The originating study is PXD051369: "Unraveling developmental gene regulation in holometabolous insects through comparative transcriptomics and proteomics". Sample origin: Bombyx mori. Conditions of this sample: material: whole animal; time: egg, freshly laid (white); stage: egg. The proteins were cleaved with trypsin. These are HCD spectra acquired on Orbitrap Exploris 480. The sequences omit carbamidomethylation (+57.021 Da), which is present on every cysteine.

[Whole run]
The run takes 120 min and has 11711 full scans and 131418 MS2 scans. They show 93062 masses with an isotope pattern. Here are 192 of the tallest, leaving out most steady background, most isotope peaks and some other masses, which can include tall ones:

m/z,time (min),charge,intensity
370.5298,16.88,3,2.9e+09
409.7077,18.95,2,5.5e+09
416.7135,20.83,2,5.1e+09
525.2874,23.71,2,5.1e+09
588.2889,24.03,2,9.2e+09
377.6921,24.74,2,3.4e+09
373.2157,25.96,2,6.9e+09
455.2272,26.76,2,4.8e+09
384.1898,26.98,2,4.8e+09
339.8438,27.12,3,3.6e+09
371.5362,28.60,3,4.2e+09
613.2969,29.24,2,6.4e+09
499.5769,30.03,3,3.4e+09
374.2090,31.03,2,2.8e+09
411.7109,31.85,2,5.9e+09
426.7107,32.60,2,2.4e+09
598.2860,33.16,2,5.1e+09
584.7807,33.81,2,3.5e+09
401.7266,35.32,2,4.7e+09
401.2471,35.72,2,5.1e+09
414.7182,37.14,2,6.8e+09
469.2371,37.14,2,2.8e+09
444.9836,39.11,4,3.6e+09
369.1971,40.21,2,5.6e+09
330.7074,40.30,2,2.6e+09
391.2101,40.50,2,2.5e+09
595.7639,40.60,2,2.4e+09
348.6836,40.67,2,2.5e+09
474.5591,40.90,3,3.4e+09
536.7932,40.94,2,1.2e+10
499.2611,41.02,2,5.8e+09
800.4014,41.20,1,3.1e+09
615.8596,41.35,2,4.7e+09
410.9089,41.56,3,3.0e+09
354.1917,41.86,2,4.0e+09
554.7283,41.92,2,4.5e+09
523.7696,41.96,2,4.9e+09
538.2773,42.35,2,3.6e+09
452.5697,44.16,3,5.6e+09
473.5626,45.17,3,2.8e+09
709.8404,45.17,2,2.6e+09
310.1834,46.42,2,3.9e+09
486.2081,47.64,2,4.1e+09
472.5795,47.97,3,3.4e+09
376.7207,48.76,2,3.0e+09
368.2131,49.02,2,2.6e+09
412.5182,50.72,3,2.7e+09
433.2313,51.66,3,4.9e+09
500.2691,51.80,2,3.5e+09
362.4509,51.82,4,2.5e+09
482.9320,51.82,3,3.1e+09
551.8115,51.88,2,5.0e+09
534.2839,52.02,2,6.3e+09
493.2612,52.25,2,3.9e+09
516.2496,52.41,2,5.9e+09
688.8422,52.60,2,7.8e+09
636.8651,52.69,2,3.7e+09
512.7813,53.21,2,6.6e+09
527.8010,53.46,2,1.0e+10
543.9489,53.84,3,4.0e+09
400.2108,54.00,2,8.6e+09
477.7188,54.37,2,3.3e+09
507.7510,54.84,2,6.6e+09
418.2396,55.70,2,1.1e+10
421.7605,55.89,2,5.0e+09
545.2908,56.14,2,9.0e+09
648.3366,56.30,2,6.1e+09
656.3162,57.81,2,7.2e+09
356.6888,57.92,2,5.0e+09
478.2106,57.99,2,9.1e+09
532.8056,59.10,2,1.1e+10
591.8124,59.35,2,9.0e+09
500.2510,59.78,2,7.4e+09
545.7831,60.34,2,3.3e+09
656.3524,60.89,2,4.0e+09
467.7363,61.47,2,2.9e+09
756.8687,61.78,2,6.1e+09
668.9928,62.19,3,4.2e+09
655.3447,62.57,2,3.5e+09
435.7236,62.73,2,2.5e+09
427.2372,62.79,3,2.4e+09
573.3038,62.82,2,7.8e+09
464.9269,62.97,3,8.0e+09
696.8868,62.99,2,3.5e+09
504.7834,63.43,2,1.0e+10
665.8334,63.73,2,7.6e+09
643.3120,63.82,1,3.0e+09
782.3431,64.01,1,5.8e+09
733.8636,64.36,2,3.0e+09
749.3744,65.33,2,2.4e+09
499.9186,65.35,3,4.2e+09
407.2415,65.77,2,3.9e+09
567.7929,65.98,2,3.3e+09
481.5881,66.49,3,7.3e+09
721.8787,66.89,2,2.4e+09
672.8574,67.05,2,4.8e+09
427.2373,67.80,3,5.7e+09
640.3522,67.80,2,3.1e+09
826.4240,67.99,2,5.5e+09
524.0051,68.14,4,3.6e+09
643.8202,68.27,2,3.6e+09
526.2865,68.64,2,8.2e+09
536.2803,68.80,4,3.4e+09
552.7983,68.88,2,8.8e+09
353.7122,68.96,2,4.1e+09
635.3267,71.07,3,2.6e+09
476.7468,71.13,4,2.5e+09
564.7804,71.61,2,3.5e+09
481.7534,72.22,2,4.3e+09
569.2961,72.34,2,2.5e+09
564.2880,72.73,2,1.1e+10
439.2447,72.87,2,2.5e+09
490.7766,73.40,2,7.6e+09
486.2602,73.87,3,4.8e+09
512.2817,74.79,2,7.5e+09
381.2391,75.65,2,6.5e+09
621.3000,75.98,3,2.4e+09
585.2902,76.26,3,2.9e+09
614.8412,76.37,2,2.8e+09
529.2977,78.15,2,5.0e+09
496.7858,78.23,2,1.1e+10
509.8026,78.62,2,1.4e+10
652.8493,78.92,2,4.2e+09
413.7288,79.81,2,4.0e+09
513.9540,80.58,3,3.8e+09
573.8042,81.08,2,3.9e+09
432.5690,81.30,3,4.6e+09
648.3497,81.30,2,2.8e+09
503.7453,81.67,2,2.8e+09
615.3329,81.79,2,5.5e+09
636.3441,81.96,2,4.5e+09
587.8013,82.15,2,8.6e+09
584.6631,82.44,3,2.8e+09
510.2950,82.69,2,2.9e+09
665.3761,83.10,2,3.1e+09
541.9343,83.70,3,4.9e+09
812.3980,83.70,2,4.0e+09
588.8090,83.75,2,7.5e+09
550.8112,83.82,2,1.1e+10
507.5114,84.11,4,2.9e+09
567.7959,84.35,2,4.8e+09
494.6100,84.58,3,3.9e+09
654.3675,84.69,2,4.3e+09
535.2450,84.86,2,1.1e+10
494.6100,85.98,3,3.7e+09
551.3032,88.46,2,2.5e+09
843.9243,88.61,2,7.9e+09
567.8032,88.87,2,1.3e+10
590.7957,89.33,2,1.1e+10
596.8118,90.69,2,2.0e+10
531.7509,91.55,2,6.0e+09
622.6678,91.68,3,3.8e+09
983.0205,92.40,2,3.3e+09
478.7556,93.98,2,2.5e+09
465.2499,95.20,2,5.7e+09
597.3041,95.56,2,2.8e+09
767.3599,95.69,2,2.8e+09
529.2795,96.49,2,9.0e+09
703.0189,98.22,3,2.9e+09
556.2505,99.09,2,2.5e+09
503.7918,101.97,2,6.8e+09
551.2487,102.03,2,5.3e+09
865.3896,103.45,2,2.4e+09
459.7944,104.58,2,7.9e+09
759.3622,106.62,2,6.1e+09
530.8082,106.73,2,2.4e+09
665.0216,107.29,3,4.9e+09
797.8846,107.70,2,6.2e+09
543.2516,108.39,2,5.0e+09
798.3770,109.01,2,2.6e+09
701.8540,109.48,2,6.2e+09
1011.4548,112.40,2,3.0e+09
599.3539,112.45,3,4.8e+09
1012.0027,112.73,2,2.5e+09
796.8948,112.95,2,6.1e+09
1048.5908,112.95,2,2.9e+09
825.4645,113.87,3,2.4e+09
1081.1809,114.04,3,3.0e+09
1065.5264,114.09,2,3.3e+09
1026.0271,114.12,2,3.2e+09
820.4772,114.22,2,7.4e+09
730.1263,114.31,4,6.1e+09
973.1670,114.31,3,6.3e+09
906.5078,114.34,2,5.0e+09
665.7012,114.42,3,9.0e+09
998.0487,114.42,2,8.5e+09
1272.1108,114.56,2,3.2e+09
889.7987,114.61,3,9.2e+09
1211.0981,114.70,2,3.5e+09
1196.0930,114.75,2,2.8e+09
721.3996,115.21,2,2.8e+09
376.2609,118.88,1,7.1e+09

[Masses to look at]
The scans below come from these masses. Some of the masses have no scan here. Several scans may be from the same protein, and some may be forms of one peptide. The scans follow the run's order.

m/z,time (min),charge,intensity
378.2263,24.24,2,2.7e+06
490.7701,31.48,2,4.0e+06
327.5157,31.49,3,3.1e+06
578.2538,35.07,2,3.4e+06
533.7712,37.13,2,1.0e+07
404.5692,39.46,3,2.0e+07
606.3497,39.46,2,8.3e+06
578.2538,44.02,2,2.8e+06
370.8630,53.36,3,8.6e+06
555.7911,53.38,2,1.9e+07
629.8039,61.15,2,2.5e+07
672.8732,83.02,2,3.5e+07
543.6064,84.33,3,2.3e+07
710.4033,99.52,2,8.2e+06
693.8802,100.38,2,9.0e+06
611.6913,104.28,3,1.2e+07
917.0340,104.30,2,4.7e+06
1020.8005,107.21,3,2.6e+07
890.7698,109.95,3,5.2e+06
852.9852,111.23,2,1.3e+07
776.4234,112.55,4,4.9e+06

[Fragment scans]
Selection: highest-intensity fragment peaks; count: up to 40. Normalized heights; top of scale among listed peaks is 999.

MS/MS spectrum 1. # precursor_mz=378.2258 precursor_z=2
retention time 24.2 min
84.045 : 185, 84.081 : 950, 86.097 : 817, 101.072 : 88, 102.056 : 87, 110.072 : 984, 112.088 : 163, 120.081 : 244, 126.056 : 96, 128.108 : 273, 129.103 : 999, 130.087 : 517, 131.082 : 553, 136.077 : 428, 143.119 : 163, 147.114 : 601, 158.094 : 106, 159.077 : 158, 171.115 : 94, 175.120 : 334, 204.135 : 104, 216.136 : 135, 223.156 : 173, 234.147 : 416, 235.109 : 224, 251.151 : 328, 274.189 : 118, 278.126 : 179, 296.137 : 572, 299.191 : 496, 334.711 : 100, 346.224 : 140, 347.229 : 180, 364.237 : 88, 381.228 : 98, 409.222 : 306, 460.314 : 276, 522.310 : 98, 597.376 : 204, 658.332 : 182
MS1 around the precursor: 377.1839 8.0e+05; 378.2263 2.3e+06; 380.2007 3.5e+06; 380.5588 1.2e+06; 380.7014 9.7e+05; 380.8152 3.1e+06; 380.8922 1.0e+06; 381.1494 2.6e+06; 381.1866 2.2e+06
Candidates:
#1 SAHLLSK - very high, 99%
Source protein: Pyruvate kinase (A0A8R1WK82)
Fragment annotation:
m/z 129.103: y1-H2O
m/z 110.072: immonium H
m/z 84.081: immonium K-NH3
m/z 86.097: immonium L/I
m/z 147.114: y1
m/z 296.137: b3
m/z 131.082: a2
m/z 130.087: y1-NH3
m/z 299.191: y5++
m/z 234.147: y2
m/z 251.151: internal HL
m/z 409.222: b4
m/z 460.314: y4
m/z 597.376: y5
m/z 347.229: y3
m/z 278.126: b3-H2O
m/z 223.156: internal HL-CO
m/z 159.077: b2
m/z 216.136: y2-H2O
m/z 334.711: y6++
m/z 522.310: b5
m/z 381.228: a4
m/z 364.237: internal HLL

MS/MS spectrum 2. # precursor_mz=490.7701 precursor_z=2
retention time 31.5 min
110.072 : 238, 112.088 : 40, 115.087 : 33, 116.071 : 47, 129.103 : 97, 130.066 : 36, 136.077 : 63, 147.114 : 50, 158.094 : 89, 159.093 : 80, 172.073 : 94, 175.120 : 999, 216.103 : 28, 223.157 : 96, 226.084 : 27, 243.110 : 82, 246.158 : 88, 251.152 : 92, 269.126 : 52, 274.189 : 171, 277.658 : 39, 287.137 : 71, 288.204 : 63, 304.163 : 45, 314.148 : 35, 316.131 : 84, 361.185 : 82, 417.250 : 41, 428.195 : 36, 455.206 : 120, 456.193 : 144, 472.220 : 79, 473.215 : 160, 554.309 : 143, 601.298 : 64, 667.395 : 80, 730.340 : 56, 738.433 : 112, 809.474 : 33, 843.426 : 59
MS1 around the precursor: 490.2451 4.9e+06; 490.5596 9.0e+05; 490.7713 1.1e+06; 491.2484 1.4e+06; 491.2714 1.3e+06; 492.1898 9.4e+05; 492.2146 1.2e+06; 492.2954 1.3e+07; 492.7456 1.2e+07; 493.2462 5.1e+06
Candidates:
#1 NGAALHEIR - very high, 99%
Source protein: Pyruvate kinase (A0A8R1WK82)
Fragment annotation:
m/z 175.120: y1
m/z 110.072: immonium H
m/z 554.309: y4
m/z 738.433: y6
m/z 223.157: internal LH-CO
m/z 172.073: b2
m/z 251.152: internal LH
m/z 158.094: y1-NH3
m/z 243.110: b3
m/z 667.395: y5
m/z 288.204: y2
m/z 417.250: y3
m/z 112.088: immonium R-NH3
m/z 277.658: y4++
m/z 314.148: b4
m/z 809.474: y7
m/z 226.084: b3-NH3

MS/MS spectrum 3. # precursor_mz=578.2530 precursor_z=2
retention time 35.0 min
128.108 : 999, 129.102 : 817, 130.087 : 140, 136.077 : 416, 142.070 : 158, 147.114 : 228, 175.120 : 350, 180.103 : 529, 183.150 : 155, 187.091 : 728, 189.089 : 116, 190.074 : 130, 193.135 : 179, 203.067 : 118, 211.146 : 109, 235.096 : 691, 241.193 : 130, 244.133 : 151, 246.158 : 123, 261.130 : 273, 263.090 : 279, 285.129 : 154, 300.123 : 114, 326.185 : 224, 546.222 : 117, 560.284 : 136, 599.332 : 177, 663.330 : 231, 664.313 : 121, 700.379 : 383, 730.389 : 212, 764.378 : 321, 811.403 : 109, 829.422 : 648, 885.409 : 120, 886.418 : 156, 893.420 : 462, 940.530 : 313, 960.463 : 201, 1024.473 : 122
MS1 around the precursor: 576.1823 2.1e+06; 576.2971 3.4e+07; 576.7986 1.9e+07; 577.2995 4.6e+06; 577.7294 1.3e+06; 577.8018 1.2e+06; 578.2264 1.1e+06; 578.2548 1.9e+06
Candidates:
#1 MMETGM[+15.9949]NVAR - very high, 99%
Source protein: Pyruvate kinase (A0A8R1WK82)
Fragment annotation:
m/z 235.096: a2
m/z 829.422: y8-CH4SO
m/z 893.420: y8
m/z 700.379: y7-CH4SO
m/z 175.120: y1
m/z 764.378: y7
m/z 263.090: b2
m/z 663.330: y6
m/z 960.463: y9-CH4SO
m/z 599.332: y6-CH4SO
m/z 246.158: y2
m/z 1024.473: y9

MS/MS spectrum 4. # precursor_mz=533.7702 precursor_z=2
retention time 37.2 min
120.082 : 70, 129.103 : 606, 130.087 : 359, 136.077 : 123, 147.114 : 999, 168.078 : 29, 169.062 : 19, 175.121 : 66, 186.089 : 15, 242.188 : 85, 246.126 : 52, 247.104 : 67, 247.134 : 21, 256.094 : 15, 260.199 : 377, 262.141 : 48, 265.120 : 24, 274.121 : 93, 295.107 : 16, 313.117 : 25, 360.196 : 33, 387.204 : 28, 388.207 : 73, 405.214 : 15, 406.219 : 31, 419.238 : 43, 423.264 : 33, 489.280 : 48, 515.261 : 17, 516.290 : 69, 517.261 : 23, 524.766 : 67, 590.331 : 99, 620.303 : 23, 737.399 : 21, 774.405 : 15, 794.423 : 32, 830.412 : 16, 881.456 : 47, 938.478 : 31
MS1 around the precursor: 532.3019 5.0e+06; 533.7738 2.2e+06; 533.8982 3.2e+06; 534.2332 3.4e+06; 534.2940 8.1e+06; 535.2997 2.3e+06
Candidates:
#1 QGSGFTNTVR - very high, 99%
Source protein: Pyruvate kinase (A0A8R1WK82)
Fragment annotation:
m/z 590.331: y5
m/z 120.082: immonium F
m/z 524.766: p-H2O++
m/z 175.121: y1
m/z 489.280: y4
m/z 881.456: y8
m/z 360.196: y6-H2O++
m/z 794.423: y7
m/z 938.478: y9
m/z 168.078: b2-H2O
m/z 313.117: b4-NH3
m/z 737.399: y6
m/z 169.062: b2-NH3
m/z 186.089: b2
m/z 256.094: b3-NH3

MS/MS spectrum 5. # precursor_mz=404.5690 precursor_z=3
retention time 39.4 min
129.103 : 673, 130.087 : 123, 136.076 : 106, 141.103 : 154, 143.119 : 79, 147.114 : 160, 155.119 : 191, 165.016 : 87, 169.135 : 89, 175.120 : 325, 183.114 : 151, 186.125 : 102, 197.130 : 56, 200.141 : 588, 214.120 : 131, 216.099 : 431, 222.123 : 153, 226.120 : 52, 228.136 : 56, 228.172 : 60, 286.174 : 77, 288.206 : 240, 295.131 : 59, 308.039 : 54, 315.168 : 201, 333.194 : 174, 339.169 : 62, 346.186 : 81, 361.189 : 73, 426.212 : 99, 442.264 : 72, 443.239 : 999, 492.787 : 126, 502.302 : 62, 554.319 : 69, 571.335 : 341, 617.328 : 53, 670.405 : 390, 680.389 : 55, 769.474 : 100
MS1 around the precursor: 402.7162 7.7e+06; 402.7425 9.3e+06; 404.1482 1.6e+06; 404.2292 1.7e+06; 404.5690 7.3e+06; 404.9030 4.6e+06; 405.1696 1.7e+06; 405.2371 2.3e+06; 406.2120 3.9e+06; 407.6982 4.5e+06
Candidates:
#1 NITNVVKPGNR - very high, 99%
Source protein: Pyruvate kinase (A0A8R1WK82)
Fragment annotation:
m/z 443.239: y4
m/z 200.141: a2
m/z 216.099: internal TN
m/z 670.405: y6
m/z 571.335: y5
m/z 175.120: y1
m/z 315.168: internal TNV
m/z 222.123: y4++
m/z 214.120: internal NV
m/z 492.787: y9++
m/z 186.125: internal NV-CO
m/z 769.474: y7
m/z 426.212: y4-NH3
m/z 346.186: y3
m/z 286.174: y5++
m/z 442.264: y8++
m/z 228.172: internal VK
m/z 228.136: b2

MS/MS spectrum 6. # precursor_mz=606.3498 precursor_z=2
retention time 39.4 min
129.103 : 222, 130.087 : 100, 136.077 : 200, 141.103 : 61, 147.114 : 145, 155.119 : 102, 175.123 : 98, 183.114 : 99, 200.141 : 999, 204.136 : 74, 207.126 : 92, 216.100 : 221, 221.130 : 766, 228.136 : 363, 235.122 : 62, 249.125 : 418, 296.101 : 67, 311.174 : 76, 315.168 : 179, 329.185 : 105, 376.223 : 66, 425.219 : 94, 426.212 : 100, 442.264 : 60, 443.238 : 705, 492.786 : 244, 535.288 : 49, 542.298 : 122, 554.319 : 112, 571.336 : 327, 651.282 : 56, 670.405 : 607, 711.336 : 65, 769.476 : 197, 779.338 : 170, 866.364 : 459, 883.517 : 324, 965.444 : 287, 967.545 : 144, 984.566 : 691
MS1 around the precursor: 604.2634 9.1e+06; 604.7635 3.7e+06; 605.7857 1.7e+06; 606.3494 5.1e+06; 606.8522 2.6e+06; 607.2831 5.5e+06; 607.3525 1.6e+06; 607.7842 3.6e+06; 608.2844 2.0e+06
The same neutral mass as scan 5, in a different charge state and at about the same time. Recurring here: scan 5's b2, y1, y4, y5, y6, y7, y8++ and y9++.
Candidates:
#1 NITNVVKPGNR - very high, 99%
Source protein: Pyruvate kinase (A0A8R1WK82)
Fragment annotation:
m/z 200.141: a2
m/z 443.238: y4
m/z 984.566: y9
m/z 670.405: y6
m/z 228.136: b2
m/z 571.336: y5
m/z 883.517: y8
m/z 492.786: y9++
m/z 216.100: internal TN
m/z 769.476: y7
m/z 315.168: internal TNV
m/z 967.545: y9-NH3
m/z 542.298: b5
m/z 329.185: b3
m/z 426.212: y4-NH3
m/z 175.123: y1
m/z 425.219: b4-H2O
m/z 311.174: b3-H2O
m/z 442.264: y8++
Probably mixed in: TFVSGACDASAK/2 at m/z 607.28, with y1 147.114, b2 249.125, y4 376.223, y6 651.282, y8 779.338, y10 965.444

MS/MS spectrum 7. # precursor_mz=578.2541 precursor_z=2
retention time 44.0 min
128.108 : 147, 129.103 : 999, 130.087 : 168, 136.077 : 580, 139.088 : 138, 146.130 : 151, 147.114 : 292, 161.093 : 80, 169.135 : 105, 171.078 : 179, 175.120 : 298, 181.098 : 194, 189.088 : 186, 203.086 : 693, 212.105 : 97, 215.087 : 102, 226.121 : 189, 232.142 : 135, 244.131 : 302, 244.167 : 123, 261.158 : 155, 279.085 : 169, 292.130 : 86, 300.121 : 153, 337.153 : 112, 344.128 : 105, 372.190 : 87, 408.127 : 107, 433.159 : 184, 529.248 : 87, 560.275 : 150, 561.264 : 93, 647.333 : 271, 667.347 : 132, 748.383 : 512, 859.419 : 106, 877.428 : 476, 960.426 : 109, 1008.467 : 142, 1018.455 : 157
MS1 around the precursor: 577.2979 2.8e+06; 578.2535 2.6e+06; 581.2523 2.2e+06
Candidates:
#1 M[+15.9949]METGMNVAR - high, 90%
#2 MM[+15.9949]ETGMNVAR - very low, 5%
Source protein: Pyruvate kinase (A0A8R1WK82)
Fragment annotation (top candidate):
m/z 748.383: y7
m/z 877.428: y8
m/z 175.120: y1
m/z 647.333: y6
m/z 279.085: b2
m/z 1008.467: y9
m/z 408.127: b3
m/z 859.419: y8-H2O
m/z 344.128: b3-CH4SO
m/z 215.087: b2-CH4SO

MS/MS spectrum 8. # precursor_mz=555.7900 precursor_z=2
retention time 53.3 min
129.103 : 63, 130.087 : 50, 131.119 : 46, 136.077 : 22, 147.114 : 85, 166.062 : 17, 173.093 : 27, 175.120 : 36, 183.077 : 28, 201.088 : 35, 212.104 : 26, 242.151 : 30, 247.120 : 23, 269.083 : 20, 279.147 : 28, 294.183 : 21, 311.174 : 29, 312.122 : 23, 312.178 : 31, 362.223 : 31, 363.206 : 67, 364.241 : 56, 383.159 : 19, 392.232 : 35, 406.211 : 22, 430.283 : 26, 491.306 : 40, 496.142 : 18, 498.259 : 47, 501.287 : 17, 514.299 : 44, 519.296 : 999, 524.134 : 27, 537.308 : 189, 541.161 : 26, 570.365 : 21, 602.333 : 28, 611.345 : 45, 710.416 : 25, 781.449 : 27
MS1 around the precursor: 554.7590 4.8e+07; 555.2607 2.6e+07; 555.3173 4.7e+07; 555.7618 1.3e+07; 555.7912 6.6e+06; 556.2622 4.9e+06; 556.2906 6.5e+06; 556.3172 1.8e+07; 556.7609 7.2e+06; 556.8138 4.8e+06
Candidates:
#1 EAEAVIWHR - high, 90%
Source protein: Pyruvate kinase (A0A8R1WK82)
Fragment annotation:
m/z 498.259: y3
m/z 611.345: y4
m/z 175.120: y1
m/z 201.088: b2
m/z 312.178: y2
m/z 183.077: b2-H2O
m/z 173.093: a2
m/z 781.449: y6
m/z 710.416: y5
m/z 312.122: b3-H2O
m/z 383.159: b4-H2O

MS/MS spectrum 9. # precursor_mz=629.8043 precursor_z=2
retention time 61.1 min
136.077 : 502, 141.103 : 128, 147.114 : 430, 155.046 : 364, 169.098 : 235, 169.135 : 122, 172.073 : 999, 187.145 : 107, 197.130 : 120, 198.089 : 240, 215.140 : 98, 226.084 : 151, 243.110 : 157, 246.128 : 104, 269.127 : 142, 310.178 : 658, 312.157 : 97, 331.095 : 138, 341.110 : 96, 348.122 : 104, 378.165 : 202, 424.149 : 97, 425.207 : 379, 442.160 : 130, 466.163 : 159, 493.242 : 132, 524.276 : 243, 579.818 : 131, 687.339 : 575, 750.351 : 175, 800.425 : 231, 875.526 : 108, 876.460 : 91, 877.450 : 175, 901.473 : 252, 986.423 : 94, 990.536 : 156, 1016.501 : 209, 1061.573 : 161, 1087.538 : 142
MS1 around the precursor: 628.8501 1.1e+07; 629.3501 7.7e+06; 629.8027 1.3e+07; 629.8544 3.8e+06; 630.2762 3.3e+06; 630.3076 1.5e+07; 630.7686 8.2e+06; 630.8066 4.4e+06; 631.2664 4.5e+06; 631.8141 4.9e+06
Candidates:
#1 GNADTIYVDYK - very high, 99%
Source protein: Pyruvate kinase (A0A8R1WK82)
Fragment annotation:
m/z 172.073: b2
m/z 310.178: y2
m/z 687.339: y5
m/z 136.077: immonium Y
m/z 147.114: y1
m/z 425.207: y3
m/z 155.046: b2-NH3
m/z 901.473: y7
m/z 524.276: y4
m/z 800.425: y6
m/z 1016.501: y8
m/z 243.110: b3
m/z 226.084: b3-NH3
m/z 1087.538: y9
m/z 442.160: b5-NH3
m/z 197.130: internal TI-H2O
m/z 187.145: internal TI-CO
m/z 215.140: internal TI
m/z 341.110: b4-NH3

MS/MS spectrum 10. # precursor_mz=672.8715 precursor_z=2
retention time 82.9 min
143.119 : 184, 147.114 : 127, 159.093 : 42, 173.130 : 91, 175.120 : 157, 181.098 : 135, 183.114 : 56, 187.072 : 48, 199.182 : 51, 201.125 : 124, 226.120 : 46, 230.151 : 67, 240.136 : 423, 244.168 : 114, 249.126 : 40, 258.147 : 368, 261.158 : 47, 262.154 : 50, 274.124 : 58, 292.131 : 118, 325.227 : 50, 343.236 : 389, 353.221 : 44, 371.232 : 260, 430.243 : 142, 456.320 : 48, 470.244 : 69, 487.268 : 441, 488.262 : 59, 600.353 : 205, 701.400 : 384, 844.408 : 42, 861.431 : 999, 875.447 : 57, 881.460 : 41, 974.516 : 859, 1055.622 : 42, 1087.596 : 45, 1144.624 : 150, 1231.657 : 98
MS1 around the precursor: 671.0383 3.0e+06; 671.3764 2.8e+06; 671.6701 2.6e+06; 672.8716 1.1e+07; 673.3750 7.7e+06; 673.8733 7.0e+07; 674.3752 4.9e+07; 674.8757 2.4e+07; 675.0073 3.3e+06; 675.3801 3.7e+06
Candidates:
#1 LSGIICTIGPASR - very high, 99%
Source protein: Pyruvate kinase (A0A8R1WK82)
Fragment annotation:
m/z 861.431: y8
m/z 974.516: y9
m/z 487.268: y5
m/z 240.136: b3-H2O
m/z 343.236: a4
m/z 701.400: y7
m/z 258.147: b3
m/z 371.232: b4
m/z 600.353: y6
m/z 175.120: y1
m/z 1144.624: y11
m/z 430.243: y4
m/z 201.125: b2
m/z 1231.657: y12
m/z 173.130: a2
m/z 470.244: y5-NH3
m/z 230.151: a3
m/z 274.124: internal IC
m/z 183.114: b2-H2O
m/z 262.154: y2
m/z 226.120: internal GPA
m/z 1087.596: y10
m/z 353.221: b4-H2O
m/z 844.408: y8-NH3

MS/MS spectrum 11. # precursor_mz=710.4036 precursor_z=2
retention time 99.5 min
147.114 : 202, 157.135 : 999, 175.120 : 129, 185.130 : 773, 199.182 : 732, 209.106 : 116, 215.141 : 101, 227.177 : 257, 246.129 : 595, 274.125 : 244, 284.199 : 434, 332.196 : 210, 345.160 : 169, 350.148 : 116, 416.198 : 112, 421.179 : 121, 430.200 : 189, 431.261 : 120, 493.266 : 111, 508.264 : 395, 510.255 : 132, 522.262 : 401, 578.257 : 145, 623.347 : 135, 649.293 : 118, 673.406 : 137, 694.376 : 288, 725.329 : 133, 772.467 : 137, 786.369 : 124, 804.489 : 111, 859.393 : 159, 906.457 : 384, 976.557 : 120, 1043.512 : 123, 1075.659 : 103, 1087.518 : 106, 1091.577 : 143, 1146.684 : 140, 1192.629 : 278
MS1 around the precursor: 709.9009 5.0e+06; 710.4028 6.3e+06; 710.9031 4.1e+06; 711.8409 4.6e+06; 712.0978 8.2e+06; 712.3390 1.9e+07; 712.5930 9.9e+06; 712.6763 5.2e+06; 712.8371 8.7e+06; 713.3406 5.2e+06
Candidates:
#1 CLASAIVVITTSGK - high, 90%
Source protein: Pyruvate kinase (A0A8R1WK82)
Fragment annotation:
m/z 246.129: a2
m/z 274.125: b2
m/z 147.114: y1
m/z 345.160: b3
m/z 1146.684: y12
m/z 804.489: y8
m/z 493.266: y5

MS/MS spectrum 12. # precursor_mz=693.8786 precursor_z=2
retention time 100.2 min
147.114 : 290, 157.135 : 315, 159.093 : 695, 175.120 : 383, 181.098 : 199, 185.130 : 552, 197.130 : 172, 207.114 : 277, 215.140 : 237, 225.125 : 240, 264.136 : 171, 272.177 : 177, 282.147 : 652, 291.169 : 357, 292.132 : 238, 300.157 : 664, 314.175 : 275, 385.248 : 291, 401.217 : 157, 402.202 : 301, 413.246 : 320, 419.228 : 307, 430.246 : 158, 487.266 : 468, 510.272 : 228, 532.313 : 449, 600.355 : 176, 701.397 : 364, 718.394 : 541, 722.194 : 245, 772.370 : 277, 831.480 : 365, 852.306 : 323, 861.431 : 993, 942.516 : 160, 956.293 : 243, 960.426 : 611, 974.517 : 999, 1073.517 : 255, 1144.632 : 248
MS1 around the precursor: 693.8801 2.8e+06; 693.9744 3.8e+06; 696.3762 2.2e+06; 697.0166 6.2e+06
Relative to scan 10, the neutral mass is about 42.01 Da heavier. The peaks in common include that scan's y1, y4, y5, y6, y7, y8, y9 and y11. Shifted by that mass: that scan's b3 to 300.157, b4 to 413.246.
Candidates:
#1 [+42.0106]-LSGIICTIGPASR - high, 85%
Source protein: Pyruvate kinase (A0A8R1WK82)
Fragment annotation:
m/z 974.517: y9
m/z 861.431: y8
m/z 300.157: b3
m/z 282.147: b3-H2O
m/z 487.266: y5
m/z 175.120: y1
m/z 701.397: y7
m/z 413.246: b4
m/z 385.248: a4
m/z 1144.632: y11
m/z 225.125: b2-H2O
m/z 215.140: a2
m/z 600.355: y6
m/z 430.246: y4

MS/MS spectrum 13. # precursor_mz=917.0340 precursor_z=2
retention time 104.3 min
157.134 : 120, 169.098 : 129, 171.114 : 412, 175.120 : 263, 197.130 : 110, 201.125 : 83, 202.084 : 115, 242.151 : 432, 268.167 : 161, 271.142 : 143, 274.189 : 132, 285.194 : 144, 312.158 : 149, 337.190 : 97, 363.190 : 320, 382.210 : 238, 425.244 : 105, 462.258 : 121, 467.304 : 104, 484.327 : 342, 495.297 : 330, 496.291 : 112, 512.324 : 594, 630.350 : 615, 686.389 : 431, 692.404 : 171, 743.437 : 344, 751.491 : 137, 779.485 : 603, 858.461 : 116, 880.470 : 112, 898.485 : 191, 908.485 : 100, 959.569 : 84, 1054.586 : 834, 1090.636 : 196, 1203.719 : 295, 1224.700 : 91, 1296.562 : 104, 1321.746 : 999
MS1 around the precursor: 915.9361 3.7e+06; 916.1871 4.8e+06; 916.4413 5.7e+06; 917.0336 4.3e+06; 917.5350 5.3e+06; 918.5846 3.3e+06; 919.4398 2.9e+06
Candidates:
#1 KGVNLPGIPVDLPAVSEK - very high, 99%
Source protein: Pyruvate kinase (A0A8R1WK82)
Fragment annotation:
m/z 1321.746: y13
m/z 1054.586: y10
m/z 630.350: y6
m/z 779.485: b8
m/z 512.324: b5
m/z 171.114: internal GI
m/z 743.437: y7
m/z 484.327: a5
m/z 495.297: b5-NH3
m/z 363.190: y3
m/z 1203.719: b12
m/z 382.210: b4-NH3
m/z 1090.636: b11
m/z 268.167: b3-NH3
m/z 312.158: internal PVD
m/z 285.194: b3
m/z 271.142: internal GVN
m/z 751.491: a8
m/z 169.098: b2-NH3
m/z 462.258: y4
m/z 858.461: y8
m/z 197.130: internal PV
m/z 425.244: internal IPVD
m/z 1224.700: y12

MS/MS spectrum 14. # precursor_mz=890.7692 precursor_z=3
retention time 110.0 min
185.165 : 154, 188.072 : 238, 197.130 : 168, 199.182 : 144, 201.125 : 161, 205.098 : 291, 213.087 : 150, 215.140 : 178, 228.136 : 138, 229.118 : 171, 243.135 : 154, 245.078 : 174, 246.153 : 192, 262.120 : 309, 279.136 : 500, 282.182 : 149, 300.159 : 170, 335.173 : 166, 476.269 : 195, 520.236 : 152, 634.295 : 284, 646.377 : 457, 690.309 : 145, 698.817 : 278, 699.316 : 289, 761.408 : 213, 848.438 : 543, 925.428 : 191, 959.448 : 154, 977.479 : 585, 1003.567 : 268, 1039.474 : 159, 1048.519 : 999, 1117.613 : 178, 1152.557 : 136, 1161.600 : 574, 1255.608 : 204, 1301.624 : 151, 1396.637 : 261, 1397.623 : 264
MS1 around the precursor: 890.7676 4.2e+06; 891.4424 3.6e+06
Candidates:
#1 IENHQGM[+15.9949]VNLDEIIAESDGIMVAR - very high, 99%
Source protein: Pyruvate kinase (A0A8R1WK82)
Fragment annotation:
m/z 1048.519: y10
m/z 977.479: y9
m/z 1161.600: y11
m/z 848.438: y8
m/z 646.377: y6
m/z 699.316: b12++ M+1
m/z 634.295: b11++
m/z 698.817: b12++
m/z 1396.637: b12
m/z 761.408: y7
m/z 476.269: y4
m/z 925.428: b8
m/z 215.140: a2
m/z 245.078: internal DE
m/z 229.118: internal LD
m/z 201.125: internal LD-CO
m/z 1039.474: b9
m/z 243.135: b2
m/z 520.236: b9++
m/z 690.309: b12-NH3++
m/z 228.136: internal NL
m/z 1152.557: b10

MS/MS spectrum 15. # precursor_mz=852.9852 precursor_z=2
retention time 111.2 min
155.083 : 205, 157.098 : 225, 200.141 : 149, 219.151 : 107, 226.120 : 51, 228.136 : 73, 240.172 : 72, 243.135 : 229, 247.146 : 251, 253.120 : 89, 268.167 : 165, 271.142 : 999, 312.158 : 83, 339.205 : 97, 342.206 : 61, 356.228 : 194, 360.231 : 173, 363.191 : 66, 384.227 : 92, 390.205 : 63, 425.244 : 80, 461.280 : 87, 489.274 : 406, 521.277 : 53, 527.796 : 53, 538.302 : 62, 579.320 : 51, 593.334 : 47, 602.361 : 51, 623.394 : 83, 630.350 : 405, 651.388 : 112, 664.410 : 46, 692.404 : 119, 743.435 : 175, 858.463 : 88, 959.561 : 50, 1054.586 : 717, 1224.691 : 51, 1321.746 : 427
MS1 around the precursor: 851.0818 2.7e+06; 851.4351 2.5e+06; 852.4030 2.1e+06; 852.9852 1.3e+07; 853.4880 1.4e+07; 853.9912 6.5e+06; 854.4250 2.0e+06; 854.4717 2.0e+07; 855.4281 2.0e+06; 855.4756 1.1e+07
Compared with scan 13, the neutral mass is about 128.10 Da lighter. The peaks in common include scan 13's y3, y6, y7, y8, y10, y12 and y13. Shifted by that mass: scan 13's b3 to 157.098 (b2 here), b5 to 384.227 (b4 here), b8 to 651.388 (b7 here).
Candidates:
#1 GVNLPGIPVDLPAVSEK - very high, 99%
Source protein: Pyruvate kinase (A0A8R1WK82)
Fragment annotation:
m/z 271.142: b3
m/z 1054.586: y10
m/z 1321.746: y13
m/z 630.350: y6
m/z 157.098: b2
m/z 155.083: internal PG
m/z 743.435: y7
m/z 268.167: internal LPG
m/z 200.141: internal NL-CO
m/z 651.388: b7
m/z 384.227: b4
m/z 858.463: y8
m/z 312.158: internal PVD
m/z 623.394: a7
m/z 425.244: internal IPVD
m/z 228.136: internal NL
m/z 363.191: y3
m/z 538.302: b6
m/z 521.277: b6-NH3
m/z 527.796: y10++
m/z 1224.691: y12
m/z 579.320: internal PGIPVD
m/z 593.334: internal PVDLPA

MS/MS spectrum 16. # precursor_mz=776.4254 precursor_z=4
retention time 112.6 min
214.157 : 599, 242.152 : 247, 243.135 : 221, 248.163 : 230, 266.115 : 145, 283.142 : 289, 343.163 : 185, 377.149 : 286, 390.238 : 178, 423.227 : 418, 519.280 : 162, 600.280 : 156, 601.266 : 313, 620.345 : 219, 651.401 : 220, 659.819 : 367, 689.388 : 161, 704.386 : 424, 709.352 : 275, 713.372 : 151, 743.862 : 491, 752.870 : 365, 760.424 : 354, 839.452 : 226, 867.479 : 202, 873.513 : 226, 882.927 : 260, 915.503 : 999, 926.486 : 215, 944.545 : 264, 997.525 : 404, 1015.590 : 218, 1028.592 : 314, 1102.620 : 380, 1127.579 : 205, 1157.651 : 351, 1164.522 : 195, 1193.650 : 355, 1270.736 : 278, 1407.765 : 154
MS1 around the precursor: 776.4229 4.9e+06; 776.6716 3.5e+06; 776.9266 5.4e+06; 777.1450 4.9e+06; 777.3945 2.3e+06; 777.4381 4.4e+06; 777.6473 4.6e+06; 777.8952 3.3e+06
Candidates:
#1 QLFNDLVSEVKPPIDPAHSAAIAAVEAATK - high, 90%
Source protein: Pyruvate kinase (A0A8R1WK82)
Fragment annotation:
m/z 915.503: y19++
m/z 214.157: a2
m/z 704.386: y15++
m/z 423.227: internal PPID
m/z 1102.620: y12
m/z 760.424: y8
m/z 601.266: b5-NH3
m/z 377.149: internal FND
m/z 944.545: y10
m/z 242.152: b2
m/z 248.163: y2
m/z 873.513: y9
m/z 839.452: b15-H2O++
m/z 620.345: y13++
m/z 1015.590: y11
m/z 1127.579: b10-H2O
m/z 867.479: y26+++
m/z 343.163: internal NDL
m/z 390.238: y4
m/z 519.280: y5
m/z 689.388: y7
m/z 600.280: b5-H2O
m/z 1407.765: y15
m/z 713.372: b6-H2O

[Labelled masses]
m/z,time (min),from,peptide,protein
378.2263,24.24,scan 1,SAHLLSK,Pyruvate kinase (A0A8R1WK82)
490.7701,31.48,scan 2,NGAALHEIR,Pyruvate kinase (A0A8R1WK82)
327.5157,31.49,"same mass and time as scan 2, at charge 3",NGAALHEIR,Pyruvate kinase (A0A8R1WK82)
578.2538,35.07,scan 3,MMETGM[+15.9949]NVAR,Pyruvate kinase (A0A8R1WK82)
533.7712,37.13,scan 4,QGSGFTNTVR,Pyruvate kinase (A0A8R1WK82)
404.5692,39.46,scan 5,NITNVVKPGNR,Pyruvate kinase (A0A8R1WK82)
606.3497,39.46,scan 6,NITNVVKPGNR,Pyruvate kinase (A0A8R1WK82)
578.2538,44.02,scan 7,M[+15.9949]METGMNVAR (site uncertain),Pyruvate kinase (A0A8R1WK82)
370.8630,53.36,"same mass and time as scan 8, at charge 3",EAEAVIWHR,Pyruvate kinase (A0A8R1WK82)
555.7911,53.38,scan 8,EAEAVIWHR,Pyruvate kinase (A0A8R1WK82)
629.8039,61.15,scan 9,GNADTIYVDYK,Pyruvate kinase (A0A8R1WK82)
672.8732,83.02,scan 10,LSGIICTIGPASR,Pyruvate kinase (A0A8R1WK82)
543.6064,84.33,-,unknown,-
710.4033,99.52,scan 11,CLASAIVVITTSGK,Pyruvate kinase (A0A8R1WK82)
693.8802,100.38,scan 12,[+42.0106]-LSGIICTIGPASR,Pyruvate kinase (A0A8R1WK82)
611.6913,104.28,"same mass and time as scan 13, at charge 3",KGVNLPGIPVDLPAVSEK,Pyruvate kinase (A0A8R1WK82)
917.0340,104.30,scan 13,KGVNLPGIPVDLPAVSEK,Pyruvate kinase (A0A8R1WK82)
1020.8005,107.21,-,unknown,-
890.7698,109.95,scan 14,IENHQGM[+15.9949]VNLDEIIAESDGIMVAR,Pyruvate kinase (A0A8R1WK82)
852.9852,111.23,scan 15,GVNLPGIPVDLPAVSEK,Pyruvate kinase (A0A8R1WK82)
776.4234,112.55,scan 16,QLFNDLVSEVKPPIDPAHSAAIAAVEAATK,Pyruvate kinase (A0A8R1WK82)

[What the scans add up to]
- Scans 1, 2, 3, 4, 5, 6, 7, 8, 9, 10, 11, 12, 13, 14, 15 and 16: 13 peptides of Pyruvate kinase (A0A8R1WK82). These scans cover residues 109-121, 129-138, 217-238, 272-289, 312-320, 336-359, 449-508 and 582-591 of its 596 residues.